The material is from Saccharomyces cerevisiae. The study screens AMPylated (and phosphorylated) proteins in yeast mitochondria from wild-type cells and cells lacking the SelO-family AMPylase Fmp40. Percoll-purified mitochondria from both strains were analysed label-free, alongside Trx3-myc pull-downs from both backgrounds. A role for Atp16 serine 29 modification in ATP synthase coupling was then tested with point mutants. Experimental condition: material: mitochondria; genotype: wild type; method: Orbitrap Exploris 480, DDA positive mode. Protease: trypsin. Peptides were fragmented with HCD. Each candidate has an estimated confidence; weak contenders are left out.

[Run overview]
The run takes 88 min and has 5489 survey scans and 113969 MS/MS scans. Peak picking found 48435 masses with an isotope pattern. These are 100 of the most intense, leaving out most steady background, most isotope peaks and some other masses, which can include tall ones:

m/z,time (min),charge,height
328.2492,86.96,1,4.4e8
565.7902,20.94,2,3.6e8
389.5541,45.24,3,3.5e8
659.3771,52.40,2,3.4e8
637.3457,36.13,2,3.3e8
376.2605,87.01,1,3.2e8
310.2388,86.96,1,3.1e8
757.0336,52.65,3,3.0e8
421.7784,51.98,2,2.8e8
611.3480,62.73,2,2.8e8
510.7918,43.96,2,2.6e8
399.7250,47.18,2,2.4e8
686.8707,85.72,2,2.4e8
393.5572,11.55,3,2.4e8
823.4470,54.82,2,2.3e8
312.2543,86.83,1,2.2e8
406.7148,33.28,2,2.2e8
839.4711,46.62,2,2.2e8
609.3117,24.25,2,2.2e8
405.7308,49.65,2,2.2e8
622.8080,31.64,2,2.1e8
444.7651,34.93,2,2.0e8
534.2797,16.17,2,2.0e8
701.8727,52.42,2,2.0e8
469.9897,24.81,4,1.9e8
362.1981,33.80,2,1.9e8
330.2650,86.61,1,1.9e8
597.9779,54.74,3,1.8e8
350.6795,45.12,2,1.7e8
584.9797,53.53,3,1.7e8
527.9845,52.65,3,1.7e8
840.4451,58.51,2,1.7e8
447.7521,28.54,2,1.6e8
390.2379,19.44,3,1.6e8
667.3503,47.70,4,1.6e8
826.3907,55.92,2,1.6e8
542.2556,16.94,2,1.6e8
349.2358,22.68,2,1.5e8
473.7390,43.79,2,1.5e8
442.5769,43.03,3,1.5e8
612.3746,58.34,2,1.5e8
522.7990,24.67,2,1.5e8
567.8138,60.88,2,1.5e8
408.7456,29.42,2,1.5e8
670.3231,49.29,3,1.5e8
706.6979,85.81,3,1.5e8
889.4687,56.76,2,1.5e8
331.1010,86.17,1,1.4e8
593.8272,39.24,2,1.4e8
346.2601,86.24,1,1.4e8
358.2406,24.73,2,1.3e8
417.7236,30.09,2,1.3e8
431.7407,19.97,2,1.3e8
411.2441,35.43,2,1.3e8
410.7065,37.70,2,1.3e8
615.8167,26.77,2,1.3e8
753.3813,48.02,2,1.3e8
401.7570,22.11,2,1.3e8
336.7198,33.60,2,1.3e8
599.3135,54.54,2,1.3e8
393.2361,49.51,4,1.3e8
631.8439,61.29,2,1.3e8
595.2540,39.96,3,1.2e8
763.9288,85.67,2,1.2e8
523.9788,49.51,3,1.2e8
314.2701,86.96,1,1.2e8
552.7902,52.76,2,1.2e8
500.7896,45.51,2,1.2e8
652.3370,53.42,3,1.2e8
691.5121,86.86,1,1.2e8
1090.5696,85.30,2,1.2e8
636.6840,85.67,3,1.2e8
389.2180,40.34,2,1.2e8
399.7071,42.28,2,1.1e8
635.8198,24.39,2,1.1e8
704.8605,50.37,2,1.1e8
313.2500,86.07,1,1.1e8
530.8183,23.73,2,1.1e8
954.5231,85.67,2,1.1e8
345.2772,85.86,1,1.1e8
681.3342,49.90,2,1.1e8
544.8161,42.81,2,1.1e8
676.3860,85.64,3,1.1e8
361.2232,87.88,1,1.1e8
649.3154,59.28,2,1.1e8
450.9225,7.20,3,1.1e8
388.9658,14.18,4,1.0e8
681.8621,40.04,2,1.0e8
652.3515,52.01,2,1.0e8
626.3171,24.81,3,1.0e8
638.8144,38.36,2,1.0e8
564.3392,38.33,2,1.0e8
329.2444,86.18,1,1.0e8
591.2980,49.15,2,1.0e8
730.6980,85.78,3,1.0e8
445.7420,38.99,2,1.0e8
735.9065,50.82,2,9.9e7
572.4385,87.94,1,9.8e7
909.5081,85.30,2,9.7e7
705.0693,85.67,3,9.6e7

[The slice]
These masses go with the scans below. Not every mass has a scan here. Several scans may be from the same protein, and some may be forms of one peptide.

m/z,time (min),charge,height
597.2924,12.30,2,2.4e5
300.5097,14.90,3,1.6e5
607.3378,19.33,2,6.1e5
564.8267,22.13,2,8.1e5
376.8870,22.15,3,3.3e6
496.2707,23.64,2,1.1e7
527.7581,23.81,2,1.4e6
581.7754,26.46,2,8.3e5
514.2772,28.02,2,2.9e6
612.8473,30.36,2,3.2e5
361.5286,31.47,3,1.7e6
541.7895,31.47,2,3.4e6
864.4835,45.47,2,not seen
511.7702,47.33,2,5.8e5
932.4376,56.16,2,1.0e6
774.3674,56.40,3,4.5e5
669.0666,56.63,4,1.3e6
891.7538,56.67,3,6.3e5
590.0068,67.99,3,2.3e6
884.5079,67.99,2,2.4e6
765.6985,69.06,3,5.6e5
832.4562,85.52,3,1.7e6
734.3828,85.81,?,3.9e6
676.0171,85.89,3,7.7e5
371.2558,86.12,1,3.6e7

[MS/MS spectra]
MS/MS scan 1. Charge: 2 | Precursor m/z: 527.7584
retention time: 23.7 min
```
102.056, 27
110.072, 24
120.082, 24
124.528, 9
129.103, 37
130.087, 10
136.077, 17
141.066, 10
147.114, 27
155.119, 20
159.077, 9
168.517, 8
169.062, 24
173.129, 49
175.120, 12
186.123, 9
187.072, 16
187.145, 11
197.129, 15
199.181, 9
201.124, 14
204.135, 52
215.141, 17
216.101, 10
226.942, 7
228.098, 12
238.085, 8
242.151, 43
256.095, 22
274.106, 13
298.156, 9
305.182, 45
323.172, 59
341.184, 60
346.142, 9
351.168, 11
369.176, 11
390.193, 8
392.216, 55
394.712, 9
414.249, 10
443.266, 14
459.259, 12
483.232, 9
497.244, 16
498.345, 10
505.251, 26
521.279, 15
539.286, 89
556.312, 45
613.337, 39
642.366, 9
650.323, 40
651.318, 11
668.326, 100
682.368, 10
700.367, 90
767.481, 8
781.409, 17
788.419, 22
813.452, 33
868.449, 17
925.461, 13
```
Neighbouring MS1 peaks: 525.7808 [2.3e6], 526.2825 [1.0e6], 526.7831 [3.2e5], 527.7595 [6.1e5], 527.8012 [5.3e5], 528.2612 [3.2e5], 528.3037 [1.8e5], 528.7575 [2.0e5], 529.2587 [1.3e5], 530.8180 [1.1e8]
Peak labels: 102.056 a1, 120.082 imm(F), 129.103 y1-H2O, 130.087 y1-NH3, 147.114 y1, 159.077 a2, 169.062 b2-H2O, 173.129 internal SI-CO, 186.123 y2-H2O, 187.072 b2, 201.124 internal SI, 204.135 y2, 256.095 b3-H2O, 274.106 b3, 305.182 y3, 369.176 b4-H2O, 392.216 y4, 521.279 y5-H2O, 539.286 y5, 650.323 y6-H2O, 668.326 y6, 781.409 y7, 868.449 y8, 925.461 y9
Peptide: EGSIEFSTGK
Conf.: very strong
Probable second peptide in the scan: GAILSGPPGTGK/2 at m/z 527.80, with 242.151 b3, 459.259 y5, 556.312 y6, 613.337 y7, 700.367 y8, 813.452 y9

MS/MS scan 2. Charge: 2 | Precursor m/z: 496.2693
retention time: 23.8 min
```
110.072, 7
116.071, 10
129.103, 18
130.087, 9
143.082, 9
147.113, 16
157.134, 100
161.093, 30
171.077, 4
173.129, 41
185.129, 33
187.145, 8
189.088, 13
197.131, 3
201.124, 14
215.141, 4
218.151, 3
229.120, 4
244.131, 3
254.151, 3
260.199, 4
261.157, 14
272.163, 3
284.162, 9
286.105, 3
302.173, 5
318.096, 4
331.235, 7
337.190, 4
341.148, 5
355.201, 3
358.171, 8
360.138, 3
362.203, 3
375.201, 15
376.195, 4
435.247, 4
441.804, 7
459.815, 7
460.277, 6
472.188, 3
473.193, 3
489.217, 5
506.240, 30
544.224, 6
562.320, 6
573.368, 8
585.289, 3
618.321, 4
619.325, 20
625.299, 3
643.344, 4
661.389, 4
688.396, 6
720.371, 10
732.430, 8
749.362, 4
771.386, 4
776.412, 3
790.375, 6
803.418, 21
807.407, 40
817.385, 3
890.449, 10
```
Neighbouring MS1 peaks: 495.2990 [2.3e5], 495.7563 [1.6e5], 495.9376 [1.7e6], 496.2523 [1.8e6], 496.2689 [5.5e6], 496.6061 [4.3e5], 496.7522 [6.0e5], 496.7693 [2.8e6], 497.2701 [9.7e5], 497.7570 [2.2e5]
Peak labels: 129.103 y1-H2O, 130.087 y1-NH3, 147.113 y1, 157.134 a2, 173.129 internal LS-CO, 185.129 b2, 187.145 internal TI-CO, 197.131 internal TI-H2O, 201.124 internal LS, 215.141 internal TI, 244.131 y2-NH3, 254.151 b3-H2O, 261.157 y2, 272.163 b3, 284.162 internal LST-H2O, 302.173 internal LST, 355.201 b4-H2O, 358.171 y3-NH3, 360.138 internal MNN, 375.201 y3, 489.217 y4-NH3, 506.240 y4, 619.325 y5, 720.371 y6, 790.375 y7-NH3, 807.407 y7
Peptide: ALSTIMNNK
Conf.: very strong
Probable second peptide in the scan: TSDDIEALK/2 at m/z 496.25, with 189.088 b2, 260.199 y2, 331.235 y3, 460.277 y4, 803.418 y7, 890.449 y8

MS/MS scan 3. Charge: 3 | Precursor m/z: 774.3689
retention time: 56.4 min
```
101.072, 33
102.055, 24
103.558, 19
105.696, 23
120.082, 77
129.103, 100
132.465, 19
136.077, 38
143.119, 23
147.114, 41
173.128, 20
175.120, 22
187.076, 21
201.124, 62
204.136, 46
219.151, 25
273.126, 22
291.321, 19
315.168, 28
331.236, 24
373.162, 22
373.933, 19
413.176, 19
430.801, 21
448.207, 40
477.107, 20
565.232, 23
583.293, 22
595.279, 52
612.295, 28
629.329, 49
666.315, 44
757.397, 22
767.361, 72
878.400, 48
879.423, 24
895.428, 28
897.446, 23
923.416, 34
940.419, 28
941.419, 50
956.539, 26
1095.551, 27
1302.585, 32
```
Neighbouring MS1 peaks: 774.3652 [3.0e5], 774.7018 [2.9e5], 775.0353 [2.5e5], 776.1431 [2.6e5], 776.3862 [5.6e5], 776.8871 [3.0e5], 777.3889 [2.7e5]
Peak labels: 101.072 imm(Q), 102.055 imm(E), 120.082 imm(F), 129.103 y1-H2O, 147.114 y1, 173.128 internal SL-CO, 201.124 internal SL, 204.136 y2, 315.168 y3-H2O, 448.207 y4, 595.279 y5, 666.315 y6, 767.361 y7, 878.400 y8-NH3, 895.428 y8, 923.416 b9-H2O, 941.419 b9, 1095.551 y10
Peptide: DDVKAPEGELGDSLQTAFDEGK
Conf.: strong

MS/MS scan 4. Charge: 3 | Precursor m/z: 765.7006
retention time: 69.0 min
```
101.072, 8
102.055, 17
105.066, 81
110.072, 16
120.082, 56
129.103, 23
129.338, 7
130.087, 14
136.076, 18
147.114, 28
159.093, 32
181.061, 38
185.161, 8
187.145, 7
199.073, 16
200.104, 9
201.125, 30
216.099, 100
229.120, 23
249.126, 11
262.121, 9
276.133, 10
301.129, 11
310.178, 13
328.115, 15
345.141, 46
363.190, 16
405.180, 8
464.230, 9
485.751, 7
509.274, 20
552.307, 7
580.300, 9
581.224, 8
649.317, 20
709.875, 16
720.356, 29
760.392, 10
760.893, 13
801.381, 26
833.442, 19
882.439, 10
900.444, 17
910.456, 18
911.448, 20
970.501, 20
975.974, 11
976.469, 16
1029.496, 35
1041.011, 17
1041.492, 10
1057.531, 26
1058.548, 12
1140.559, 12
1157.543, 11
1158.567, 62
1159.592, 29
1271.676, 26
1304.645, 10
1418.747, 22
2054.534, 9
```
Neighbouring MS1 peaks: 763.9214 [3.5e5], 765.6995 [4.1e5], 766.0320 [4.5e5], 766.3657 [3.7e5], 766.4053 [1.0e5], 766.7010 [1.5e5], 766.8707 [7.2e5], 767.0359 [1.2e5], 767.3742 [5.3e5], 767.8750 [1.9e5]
Peak labels: 101.072 imm(Q), 102.055 imm(E), 110.072 imm(H), 120.082 imm(F), 129.103 y1-H2O, 130.087 y1-NH3, 147.114 y1, 159.093 imm(W), 199.073 b2-NH3, 216.099 b2, 249.126 internal TF, 301.129 internal GGW, 328.115 b3-NH3, 345.141 b3, 363.190 y3, 464.230 y4, 485.751 y9++, 649.317 y6, 709.875 y13++, 720.356 y7, 760.392 y14++, 760.893 y14++ iso1, 833.442 y8, 910.456 y17++, 970.501 y9, 975.974 y18++, 976.469 y18++ iso1, 1057.531 y10, 1140.559 y11-H2O, 1158.567 y11, 1271.676 y12, 1418.747 y13
Peptide: SQEMGGWTFITSHLANATSEK
Conf.: very strong

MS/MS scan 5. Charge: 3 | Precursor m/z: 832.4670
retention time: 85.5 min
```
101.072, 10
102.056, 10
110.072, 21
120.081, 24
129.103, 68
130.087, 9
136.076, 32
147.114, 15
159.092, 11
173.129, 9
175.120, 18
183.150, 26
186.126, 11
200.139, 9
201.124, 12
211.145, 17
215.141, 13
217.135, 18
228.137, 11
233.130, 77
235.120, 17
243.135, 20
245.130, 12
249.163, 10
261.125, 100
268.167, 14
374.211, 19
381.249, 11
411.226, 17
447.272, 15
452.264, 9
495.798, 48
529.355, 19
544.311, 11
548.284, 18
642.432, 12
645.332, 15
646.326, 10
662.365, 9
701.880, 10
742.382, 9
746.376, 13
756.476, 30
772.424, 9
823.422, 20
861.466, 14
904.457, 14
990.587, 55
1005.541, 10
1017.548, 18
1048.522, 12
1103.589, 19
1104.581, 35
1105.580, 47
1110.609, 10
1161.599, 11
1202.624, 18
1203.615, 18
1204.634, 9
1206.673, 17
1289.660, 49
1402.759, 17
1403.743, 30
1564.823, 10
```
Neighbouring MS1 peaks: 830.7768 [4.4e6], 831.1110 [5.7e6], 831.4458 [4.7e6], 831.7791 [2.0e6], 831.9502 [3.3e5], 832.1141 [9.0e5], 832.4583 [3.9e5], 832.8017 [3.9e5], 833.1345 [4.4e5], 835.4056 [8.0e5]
Peak labels: 102.056 imm(E), 110.072 imm(H), 120.081 imm(F), 136.076 imm(Y), 175.120 y1, 268.167 internal PLG, 381.249 internal PLGL, 447.272 y8++, 495.798 y9++, 544.311 y10-H2O++, 642.432 y6, 756.476 y7, 990.587 y9, 1005.541 y18++, 1110.609 y20++, 1206.673 y11
Peptide: KFPLGLYLDEITDPHNIGAIIR
Conf.: strong

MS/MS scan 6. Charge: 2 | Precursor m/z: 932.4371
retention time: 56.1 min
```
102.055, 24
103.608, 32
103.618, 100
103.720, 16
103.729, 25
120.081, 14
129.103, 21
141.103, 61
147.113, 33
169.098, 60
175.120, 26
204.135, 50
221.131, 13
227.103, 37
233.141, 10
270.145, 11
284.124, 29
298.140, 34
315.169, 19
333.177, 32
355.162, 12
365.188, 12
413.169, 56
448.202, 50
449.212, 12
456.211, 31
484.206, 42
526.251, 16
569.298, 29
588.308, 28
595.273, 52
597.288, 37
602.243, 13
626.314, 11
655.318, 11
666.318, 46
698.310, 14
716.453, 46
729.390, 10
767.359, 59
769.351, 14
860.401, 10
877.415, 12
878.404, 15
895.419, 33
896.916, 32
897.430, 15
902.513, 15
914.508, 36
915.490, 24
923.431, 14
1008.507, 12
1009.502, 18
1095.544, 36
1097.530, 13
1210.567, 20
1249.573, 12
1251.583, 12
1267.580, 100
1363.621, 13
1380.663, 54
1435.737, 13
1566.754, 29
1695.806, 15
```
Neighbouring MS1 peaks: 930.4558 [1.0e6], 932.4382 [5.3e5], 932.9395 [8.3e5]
Against scan 3, this peptide measures about 457.23 Da lighter. Shared peaks include scan 3's y1, y2, y4, y5, y6, y7, y8 and y10. Shifted by that mass: scan 3's b9 to 484.206 (b5 here).
Peak labels: 102.055 imm(E), 120.081 imm(F), 129.103 y1-H2O, 141.103 a2, 147.113 y1, 169.098 b2, 204.135 y2, 227.103 internal PE, 270.145 a3, 284.124 internal PEG, 298.140 b3, 315.169 y3-H2O, 333.177 y3, 355.162 b4, 413.169 internal PEGE, 448.202 y4, 456.211 a5, 484.206 b5, 526.251 internal PEGEL, 569.298 a6, 595.273 y5, 597.288 b6, 666.318 y6, 767.359 y7, 769.351 b8, 877.415 y8-H2O, 878.404 y8-NH3, 895.419 y8, 896.916 y17++, 923.431 precursor-H2O++, 1008.507 y9, 1095.544 y10, 1097.530 b11, 1210.567 y11, 1249.573 y12-H2O, 1251.583 b13-H2O, 1267.580 y12, 1380.663 y13, 1566.754 y15
Peptide: APEGELGDSLQTAFDEGK
Conf.: very strong

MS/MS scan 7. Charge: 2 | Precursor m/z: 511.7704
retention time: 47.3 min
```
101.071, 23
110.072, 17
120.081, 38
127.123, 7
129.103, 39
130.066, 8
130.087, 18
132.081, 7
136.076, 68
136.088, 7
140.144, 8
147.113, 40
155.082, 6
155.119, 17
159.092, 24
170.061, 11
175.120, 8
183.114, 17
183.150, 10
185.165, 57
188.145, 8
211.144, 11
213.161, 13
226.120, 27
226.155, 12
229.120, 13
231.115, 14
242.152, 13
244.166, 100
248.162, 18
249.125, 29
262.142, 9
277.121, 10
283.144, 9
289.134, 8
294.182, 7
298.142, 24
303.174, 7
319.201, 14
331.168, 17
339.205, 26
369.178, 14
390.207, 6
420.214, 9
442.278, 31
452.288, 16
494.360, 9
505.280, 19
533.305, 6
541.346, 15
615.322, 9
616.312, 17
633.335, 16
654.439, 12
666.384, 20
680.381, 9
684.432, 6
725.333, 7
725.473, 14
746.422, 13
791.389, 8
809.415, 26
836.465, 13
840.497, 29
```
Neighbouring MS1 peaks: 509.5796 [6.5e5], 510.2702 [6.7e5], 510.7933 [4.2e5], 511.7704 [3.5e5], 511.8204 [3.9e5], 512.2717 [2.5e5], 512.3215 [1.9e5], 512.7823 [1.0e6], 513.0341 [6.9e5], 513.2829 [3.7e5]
Peak labels: 101.071 imm(Q), 120.081 imm(F), 129.103 y1-H2O, 130.087 y1-NH3, 147.113 y1, 159.092 imm(W), 248.162 y2, 249.125 a2, 277.121 b2, 319.201 y3, 390.207 b3, 505.280 y4, 615.322 y5-H2O, 616.312 y5-NH3, 633.335 y5, 746.422 y6
Peptide: EFIQWATK
Conf.: very strong

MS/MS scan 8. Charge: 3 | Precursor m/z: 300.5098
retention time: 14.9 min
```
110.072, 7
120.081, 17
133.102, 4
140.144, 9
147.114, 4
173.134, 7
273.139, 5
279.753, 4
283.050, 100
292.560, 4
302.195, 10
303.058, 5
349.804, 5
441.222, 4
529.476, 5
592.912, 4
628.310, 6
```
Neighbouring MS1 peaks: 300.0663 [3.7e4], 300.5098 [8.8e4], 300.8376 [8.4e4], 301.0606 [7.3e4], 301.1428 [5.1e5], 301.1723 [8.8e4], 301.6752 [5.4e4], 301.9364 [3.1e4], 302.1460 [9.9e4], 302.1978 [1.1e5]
Peak labels: no ion series assigned
Peptide: unidentified

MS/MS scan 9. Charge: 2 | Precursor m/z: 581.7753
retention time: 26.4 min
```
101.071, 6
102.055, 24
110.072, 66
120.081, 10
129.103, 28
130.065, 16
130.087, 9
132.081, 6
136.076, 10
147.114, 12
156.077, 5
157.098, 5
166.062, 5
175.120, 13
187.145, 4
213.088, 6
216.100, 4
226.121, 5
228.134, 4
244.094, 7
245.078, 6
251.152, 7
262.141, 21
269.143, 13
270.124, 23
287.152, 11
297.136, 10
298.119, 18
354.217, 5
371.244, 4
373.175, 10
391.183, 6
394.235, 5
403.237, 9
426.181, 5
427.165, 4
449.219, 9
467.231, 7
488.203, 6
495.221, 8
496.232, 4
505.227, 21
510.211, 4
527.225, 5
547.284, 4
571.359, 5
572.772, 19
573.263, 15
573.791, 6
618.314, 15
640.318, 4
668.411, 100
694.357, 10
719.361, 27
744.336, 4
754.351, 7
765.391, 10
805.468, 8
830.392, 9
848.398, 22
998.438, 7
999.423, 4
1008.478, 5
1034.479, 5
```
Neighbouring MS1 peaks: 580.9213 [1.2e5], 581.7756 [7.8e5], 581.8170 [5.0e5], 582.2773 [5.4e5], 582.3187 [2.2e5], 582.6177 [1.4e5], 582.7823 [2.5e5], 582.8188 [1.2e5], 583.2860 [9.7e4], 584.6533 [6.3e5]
Peak labels: 101.071 a1, 102.055 imm(E), 129.103 y1-H2O, 130.087 y1-NH3, 147.114 y1, 262.141 y2, 287.152 a2, 297.136 b2-H2O, 298.119 b2-NH3, 373.175 y3-H2O, 391.183 y3, 426.181 b3-H2O, 427.165 b3-NH3, 488.203 y4-NH3, 505.227 y4, 527.225 b4-H2O, 572.772 precursor-H2O++, 573.263 precursor-NH3++, 618.314 y5, 640.318 b5-H2O, 719.361 y6, 754.351 b6-H2O, 830.392 y7-H2O, 848.398 y7, 998.438 b8-H2O, 999.423 b8-NH3, 1034.479 y8
Peptide: QWETLNEDK
Conf.: very strong

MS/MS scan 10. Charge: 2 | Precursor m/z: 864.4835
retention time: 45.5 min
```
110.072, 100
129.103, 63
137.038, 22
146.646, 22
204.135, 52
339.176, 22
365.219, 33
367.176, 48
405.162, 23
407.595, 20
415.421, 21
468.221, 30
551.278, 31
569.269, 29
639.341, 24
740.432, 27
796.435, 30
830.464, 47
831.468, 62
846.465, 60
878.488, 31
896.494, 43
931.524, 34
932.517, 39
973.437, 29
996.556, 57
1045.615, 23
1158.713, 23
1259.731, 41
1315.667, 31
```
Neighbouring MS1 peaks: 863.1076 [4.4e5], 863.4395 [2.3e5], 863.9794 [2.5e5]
Peak labels: 129.103 y1-H2O, 204.135 y2
Peptide: KESLFTAMRTVLFGK
Conf.: weak

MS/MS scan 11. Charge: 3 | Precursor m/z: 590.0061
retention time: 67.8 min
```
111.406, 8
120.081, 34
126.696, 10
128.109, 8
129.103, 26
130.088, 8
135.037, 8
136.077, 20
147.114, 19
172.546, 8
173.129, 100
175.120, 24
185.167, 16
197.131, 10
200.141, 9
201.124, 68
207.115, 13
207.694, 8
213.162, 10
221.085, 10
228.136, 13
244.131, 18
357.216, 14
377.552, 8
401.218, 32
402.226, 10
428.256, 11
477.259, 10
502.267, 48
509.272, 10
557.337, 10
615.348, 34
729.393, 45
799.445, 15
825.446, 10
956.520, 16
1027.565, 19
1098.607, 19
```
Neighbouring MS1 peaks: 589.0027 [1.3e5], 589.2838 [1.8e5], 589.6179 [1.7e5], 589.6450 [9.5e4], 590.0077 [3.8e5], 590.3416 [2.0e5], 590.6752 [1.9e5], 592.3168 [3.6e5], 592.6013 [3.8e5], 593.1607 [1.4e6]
Peak labels: 173.129 a2, 175.120 y1, 185.167 internal VI-CO, 200.141 internal NL-CO, 201.124 b2, 213.162 internal VI, 228.136 internal NL, 244.131 internal SGV, 357.216 internal VISG, 401.218 y3, 502.267 y4, 557.337 b6, 615.348 y5, 729.393 y6, 825.446 y7-NH3, 956.520 y8, 1027.565 y9, 1098.607 y10
Peptide: TVISGVLAANLNLTPER
Conf.: very strong

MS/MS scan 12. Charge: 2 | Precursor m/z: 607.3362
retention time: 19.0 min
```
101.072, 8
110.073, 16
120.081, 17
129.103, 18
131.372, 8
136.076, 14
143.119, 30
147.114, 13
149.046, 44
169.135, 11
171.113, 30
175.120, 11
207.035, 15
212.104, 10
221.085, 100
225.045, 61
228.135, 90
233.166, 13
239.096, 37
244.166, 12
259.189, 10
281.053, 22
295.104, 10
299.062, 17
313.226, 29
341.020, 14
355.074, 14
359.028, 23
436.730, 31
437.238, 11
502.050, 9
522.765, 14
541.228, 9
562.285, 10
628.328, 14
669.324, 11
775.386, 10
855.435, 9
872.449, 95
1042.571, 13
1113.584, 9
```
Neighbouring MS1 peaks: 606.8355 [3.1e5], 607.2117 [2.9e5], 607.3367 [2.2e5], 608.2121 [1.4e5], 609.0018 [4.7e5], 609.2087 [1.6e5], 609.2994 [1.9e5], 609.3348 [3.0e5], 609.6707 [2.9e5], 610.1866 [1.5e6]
Peak labels: 129.103 y1-H2O, 143.119 a2, 147.114 y1, 171.113 b2, 228.135 b3, 436.730 y8++, 541.228 internal PNVDD, 562.285 y5, 669.324 internal PNVDDK, 775.386 y7, 855.435 y8-NH3, 872.449 y8, 1042.571 y10, 1113.584 y11
Peptide: VAGLPNVDDKGK as its M+1 isotope
Conf.: very strong

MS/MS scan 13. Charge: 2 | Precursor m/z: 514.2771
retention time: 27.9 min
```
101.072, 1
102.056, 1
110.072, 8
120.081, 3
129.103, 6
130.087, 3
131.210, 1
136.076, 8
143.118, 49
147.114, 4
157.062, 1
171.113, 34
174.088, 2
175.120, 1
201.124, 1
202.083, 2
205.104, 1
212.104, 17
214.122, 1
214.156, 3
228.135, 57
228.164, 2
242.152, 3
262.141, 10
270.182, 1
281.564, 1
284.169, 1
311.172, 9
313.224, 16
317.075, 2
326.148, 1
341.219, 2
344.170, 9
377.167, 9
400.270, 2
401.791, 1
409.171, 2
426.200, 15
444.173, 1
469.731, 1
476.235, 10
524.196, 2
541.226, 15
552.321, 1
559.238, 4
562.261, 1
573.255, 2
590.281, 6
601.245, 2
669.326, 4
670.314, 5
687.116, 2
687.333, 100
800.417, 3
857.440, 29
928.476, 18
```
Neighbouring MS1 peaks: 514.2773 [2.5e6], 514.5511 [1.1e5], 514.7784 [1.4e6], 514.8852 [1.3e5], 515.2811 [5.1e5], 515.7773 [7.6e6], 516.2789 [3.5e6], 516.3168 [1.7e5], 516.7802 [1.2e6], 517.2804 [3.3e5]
Peak labels: 129.103 y1-H2O, 130.087 y1-NH3, 143.118 a2, 147.114 y1, 171.113 b2, 212.104 internal PN, 214.122 internal NV, 228.135 b3, 242.152 internal AGL, 262.141 y2, 311.172 internal PNV, 313.224 a4, 341.219 b4, 344.170 y6++, 377.167 y3, 426.200 internal PNVD, 444.173 internal NVDD, 476.235 y4, 541.226 internal PNVDD, 552.321 b6, 573.255 y5-NH3, 590.281 y5, 669.326 y6-H2O, 687.333 y6, 800.417 y7, 857.440 y8, 928.476 y9
Peptide: VAGLPNVDDK
Conf.: very strong

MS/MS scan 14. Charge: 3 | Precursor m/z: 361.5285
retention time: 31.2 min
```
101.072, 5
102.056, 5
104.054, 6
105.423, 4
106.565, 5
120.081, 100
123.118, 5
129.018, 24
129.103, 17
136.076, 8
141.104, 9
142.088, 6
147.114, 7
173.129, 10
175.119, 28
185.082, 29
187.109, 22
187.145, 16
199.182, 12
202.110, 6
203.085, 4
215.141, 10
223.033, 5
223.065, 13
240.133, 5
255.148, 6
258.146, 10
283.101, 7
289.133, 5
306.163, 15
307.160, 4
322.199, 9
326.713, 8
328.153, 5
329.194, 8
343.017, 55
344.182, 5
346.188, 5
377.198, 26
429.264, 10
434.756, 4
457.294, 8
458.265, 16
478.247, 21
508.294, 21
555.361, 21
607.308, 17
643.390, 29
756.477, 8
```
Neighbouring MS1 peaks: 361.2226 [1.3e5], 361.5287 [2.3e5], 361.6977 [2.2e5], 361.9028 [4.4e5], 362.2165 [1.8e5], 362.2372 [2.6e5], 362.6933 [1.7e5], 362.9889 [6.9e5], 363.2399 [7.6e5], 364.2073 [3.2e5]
Peak labels: 102.056 imm(E), 104.054 imm(M), 120.081 imm(F), 175.119 y1, 240.133 b2-H2O, 258.146 b2, 289.133 y2-NH3, 306.163 y2, 328.153 b3-NH3, 377.198 y3, 458.265 b4, 478.247 y4, 607.308 y5-H2O
Peptide: KESLFTAMR
Conf.: very strong
Probable second peptide in the scan: LLTLSVKPGR/3 at m/z 361.90, with 329.194 y3, 457.294 y4, 643.390 y6, 756.477 y7

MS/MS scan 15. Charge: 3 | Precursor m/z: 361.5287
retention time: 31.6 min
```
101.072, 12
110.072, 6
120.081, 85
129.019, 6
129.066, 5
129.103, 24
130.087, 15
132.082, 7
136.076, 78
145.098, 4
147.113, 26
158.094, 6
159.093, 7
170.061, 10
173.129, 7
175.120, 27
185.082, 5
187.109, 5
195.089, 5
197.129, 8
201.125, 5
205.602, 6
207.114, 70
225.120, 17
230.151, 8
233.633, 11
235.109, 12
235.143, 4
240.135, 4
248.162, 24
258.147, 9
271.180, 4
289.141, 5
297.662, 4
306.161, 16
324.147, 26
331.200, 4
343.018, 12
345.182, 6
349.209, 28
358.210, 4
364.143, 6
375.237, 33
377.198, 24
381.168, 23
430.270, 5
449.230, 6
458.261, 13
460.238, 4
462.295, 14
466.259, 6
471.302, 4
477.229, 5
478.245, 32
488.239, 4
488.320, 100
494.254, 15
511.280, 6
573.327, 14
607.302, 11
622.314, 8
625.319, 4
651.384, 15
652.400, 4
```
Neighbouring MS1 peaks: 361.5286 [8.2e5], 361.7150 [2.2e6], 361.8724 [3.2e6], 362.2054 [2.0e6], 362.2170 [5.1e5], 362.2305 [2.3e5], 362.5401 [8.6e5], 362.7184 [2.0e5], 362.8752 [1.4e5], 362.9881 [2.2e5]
Same precursor as scan 14 and at about the same time. The peaks in common include that scan's b2, b4, y1, y2, y3 and y4.
Peak labels: 120.081 imm(F), 158.094 y1-NH3, 175.120 y1, 230.151 a2, 240.135 b2-H2O, 258.147 b2, 306.161 y2, 345.182 b3, 377.198 y3, 430.270 a4, 458.261 b4, 460.238 y4-H2O, 478.245 y4, 607.302 y5-H2O, 625.319 y5
Peptide: KESLFTAMR
Conf.: very strong

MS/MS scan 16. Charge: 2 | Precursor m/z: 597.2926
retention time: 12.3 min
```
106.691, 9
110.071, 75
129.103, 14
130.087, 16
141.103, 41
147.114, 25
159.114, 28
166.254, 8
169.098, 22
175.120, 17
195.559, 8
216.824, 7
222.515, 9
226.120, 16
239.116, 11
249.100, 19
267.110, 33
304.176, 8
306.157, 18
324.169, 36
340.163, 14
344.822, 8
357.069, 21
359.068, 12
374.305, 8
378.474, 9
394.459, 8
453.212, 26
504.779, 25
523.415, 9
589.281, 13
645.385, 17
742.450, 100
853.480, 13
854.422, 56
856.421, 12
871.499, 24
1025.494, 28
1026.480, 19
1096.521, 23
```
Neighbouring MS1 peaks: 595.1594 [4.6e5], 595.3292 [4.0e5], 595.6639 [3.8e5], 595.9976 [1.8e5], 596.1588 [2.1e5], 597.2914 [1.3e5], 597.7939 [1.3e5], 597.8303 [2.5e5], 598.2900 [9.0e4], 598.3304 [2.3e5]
Peak labels: 141.103 a2, 169.098 b2, 175.120 y1, 226.120 b3, 340.163 b4, 854.422 y6, 1025.494 y8, 1096.521 y9
Peptide: PAGNPQYYQR
Conf.: very strong

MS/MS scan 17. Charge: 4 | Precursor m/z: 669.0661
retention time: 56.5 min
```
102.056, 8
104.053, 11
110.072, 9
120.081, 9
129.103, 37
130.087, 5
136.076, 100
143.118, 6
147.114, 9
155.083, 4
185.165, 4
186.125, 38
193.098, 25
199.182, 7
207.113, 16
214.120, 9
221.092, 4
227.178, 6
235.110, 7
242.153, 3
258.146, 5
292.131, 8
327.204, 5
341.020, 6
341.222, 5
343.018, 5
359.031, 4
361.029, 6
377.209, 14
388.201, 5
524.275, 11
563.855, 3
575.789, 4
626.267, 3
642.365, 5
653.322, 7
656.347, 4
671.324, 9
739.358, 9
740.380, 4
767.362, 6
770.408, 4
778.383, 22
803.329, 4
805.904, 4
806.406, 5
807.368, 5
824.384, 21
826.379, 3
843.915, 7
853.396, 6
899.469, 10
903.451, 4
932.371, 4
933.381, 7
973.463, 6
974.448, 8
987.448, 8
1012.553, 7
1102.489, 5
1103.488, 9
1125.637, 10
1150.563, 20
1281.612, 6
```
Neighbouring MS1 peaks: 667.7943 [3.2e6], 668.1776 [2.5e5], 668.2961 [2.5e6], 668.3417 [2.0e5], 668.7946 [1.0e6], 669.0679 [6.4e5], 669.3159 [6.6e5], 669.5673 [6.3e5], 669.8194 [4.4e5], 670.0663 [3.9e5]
Peak labels: 102.056 imm(E), 104.053 imm(M), 110.072 imm(H), 120.081 imm(F), 129.103 y1-H2O, 130.087 y1-NH3, 136.076 imm(Y), 147.114 y1, 155.083 internal GP, 186.125 internal GK, 193.098 a2, 221.092 b2, 258.146 y2-H2O, 377.209 y3, 388.201 b4-H2O, 524.275 y4, 653.322 y5, 656.347 b13++, 767.362 y6, 778.383 b15++, 807.368 y7-NH3, 824.384 y7, 843.915 b16++, 987.448 y8
Peptide: GYGKPSLGGPFHLEDMYGNEFTEK
Conf.: strong

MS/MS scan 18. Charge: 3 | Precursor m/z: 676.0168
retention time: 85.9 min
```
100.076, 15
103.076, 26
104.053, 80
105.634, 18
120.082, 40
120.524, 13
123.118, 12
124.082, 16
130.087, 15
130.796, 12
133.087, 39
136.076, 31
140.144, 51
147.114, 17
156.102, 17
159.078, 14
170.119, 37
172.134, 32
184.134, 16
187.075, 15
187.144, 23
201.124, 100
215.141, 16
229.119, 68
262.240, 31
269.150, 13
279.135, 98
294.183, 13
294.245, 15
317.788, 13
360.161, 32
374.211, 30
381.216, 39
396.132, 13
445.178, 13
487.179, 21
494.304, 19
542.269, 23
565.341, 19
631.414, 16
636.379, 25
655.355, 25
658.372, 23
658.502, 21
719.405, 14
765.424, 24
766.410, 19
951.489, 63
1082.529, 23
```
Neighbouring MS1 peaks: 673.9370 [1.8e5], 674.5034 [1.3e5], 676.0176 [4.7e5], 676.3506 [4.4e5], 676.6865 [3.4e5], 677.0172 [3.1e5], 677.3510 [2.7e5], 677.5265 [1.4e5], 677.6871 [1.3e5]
Peak labels: 104.053 imm(M), 120.082 imm(F), 130.087 y1-NH3, 147.114 y1, 159.078 internal SA, 187.144 internal TI-CO, 201.124 a2, 215.141 internal TI, 229.119 b2, 294.183 y2, 360.161 b3, 374.211 y7-H2O++, 381.216 y3, 494.304 y4, 542.269 b5-H2O, 565.341 y5, 636.379 y6, 655.355 b6-H2O, 765.424 y7, 951.489 y9, 1082.529 y10
Peptide: DLMVTIISAMGEEAAISFK
Conf.: very strong

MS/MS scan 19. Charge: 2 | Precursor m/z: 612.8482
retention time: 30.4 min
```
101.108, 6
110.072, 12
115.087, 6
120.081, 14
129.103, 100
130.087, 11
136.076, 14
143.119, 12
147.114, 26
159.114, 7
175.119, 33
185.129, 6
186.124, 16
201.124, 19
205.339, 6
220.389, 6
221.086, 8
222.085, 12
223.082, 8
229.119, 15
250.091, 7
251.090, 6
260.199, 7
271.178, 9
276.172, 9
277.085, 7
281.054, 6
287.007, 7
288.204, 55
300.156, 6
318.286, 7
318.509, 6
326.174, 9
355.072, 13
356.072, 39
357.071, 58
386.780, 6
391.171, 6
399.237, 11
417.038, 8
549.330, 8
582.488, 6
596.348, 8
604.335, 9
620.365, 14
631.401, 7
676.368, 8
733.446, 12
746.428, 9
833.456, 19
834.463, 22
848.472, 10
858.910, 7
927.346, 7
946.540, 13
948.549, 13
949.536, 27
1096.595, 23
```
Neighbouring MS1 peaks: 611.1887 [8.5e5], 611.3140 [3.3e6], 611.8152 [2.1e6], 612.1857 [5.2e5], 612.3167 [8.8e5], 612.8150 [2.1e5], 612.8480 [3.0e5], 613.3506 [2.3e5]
Peak labels: 101.108 a1, 120.081 imm(F), 129.103 y1-H2O, 130.087 y1-NH3, 147.114 y1, 260.199 y2, 276.172 b2, 300.156 internal DIA, 549.330 y5, 604.335 precursor-NH3++, 620.365 y6, 676.368 b6, 733.446 y7, 848.472 y8, 949.536 y9, 1096.595 y10
Peptide: KFTDIATTSLK
Conf.: very strong

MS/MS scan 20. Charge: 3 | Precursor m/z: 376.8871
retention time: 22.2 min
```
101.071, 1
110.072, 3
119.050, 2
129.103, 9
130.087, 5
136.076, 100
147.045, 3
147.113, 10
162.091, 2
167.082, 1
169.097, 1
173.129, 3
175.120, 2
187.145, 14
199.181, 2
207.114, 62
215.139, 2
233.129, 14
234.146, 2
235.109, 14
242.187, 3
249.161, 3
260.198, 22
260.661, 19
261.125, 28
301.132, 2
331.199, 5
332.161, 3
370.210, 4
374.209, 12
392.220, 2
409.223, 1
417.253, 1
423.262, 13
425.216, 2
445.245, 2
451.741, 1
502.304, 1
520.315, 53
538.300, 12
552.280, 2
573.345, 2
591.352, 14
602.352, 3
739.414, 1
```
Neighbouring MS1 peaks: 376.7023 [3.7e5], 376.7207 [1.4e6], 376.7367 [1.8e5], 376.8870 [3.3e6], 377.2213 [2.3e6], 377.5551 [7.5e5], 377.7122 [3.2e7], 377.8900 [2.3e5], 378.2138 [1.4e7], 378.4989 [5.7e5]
Peak labels: 110.072 imm(H), 129.103 y1-H2O, 130.087 y1-NH3, 136.076 imm(Y), 147.113 y1, 199.181 a2, 234.146 y2, 331.199 y3, 370.210 y7++, 409.223 internal HGTI, 451.741 y8++, 602.352 y6, 739.414 y7
Peptide: LLYHGTIPSK
Conf.: very strong

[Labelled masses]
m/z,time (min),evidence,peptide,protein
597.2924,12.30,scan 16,PAGNPQYYQR,CBP6
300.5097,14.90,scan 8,unknown,-
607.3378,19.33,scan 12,VAGLPNVDDKGK as its M+1 isotope,CBP6
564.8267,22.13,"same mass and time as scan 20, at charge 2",LLYHGTIPSK,MRM1
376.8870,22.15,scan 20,LLYHGTIPSK,MRM1
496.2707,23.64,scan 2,ALSTIMNNK,CBP6
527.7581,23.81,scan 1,EGSIEFSTGK,SCO1
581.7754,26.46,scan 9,QWETLNEDK,MRM1
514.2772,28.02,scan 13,VAGLPNVDDK,CBP6
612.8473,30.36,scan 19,KFTDIATTSLK,RRF1
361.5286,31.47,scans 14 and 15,KESLFTAMR,CBP6
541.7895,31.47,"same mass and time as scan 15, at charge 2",KESLFTAMR,CBP6
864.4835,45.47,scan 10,KESLFTAMRTVLFGK (uncertain),"CBP6, if the peptide is right"
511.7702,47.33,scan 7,EFIQWATK,SMM1
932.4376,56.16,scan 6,APEGELGDSLQTAFDEGK,HYP2
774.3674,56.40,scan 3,DDVKAPEGELGDSLQTAFDEGK,HYP2
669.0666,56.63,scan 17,GYGKPSLGGPFHLEDMYGNEFTEK,SCO1
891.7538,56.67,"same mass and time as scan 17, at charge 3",GYGKPSLGGPFHLEDMYGNEFTEK,SCO1
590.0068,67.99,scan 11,TVISGVLAANLNLTPER,RRF1
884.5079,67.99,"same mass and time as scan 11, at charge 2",TVISGVLAANLNLTPER,RRF1
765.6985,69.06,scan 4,SQEMGGWTFITSHLANATSEK,MRM1
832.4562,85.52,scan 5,KFPLGLYLDEITDPHNIGAIIR,MRM1
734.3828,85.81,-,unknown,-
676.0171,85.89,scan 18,DLMVTIISAMGEEAAISFK,HYP2 (or a close relative)
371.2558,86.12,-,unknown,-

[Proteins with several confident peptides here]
- Scans 1 and 17: 2 peptides of Protein SCO1, mitochondrial (SCO1, P23833). These scans cover residues 66-75 and 109-132 of its 295 residues.
- Scans 2, 12, 13, 14, 15 and 16: 5 peptides of Cytochrome B pre-mRNA-processing protein 6 (CBP6, P07253). These scans cover residues 43-54, 107-115, 129-138 and 148-156 of its 162 residues. Scan 10 may belong here too.
- Scans 3, 6 and 18: 3 peptides of Eukaryotic translation initiation factor 5A-1 (HYP2, P23301). These scans cover residues 111-151 of its 157 residues. 1 of the peptides could also come from a close relative.
- Scans 4, 5, 9 and 20: 4 peptides of rRNA methyltransferase 1, mitochondrial (MRM1, P25270). These scans cover residues 48-56, 147-156, 239-260 and 310-330 of its 412 residues.
- Scans 11 and 19: 2 peptides of Ribosome-recycling factor, mitochondrial (RRF1, P38771). These scans cover residues 93-103 and 120-136 of its 230 residues.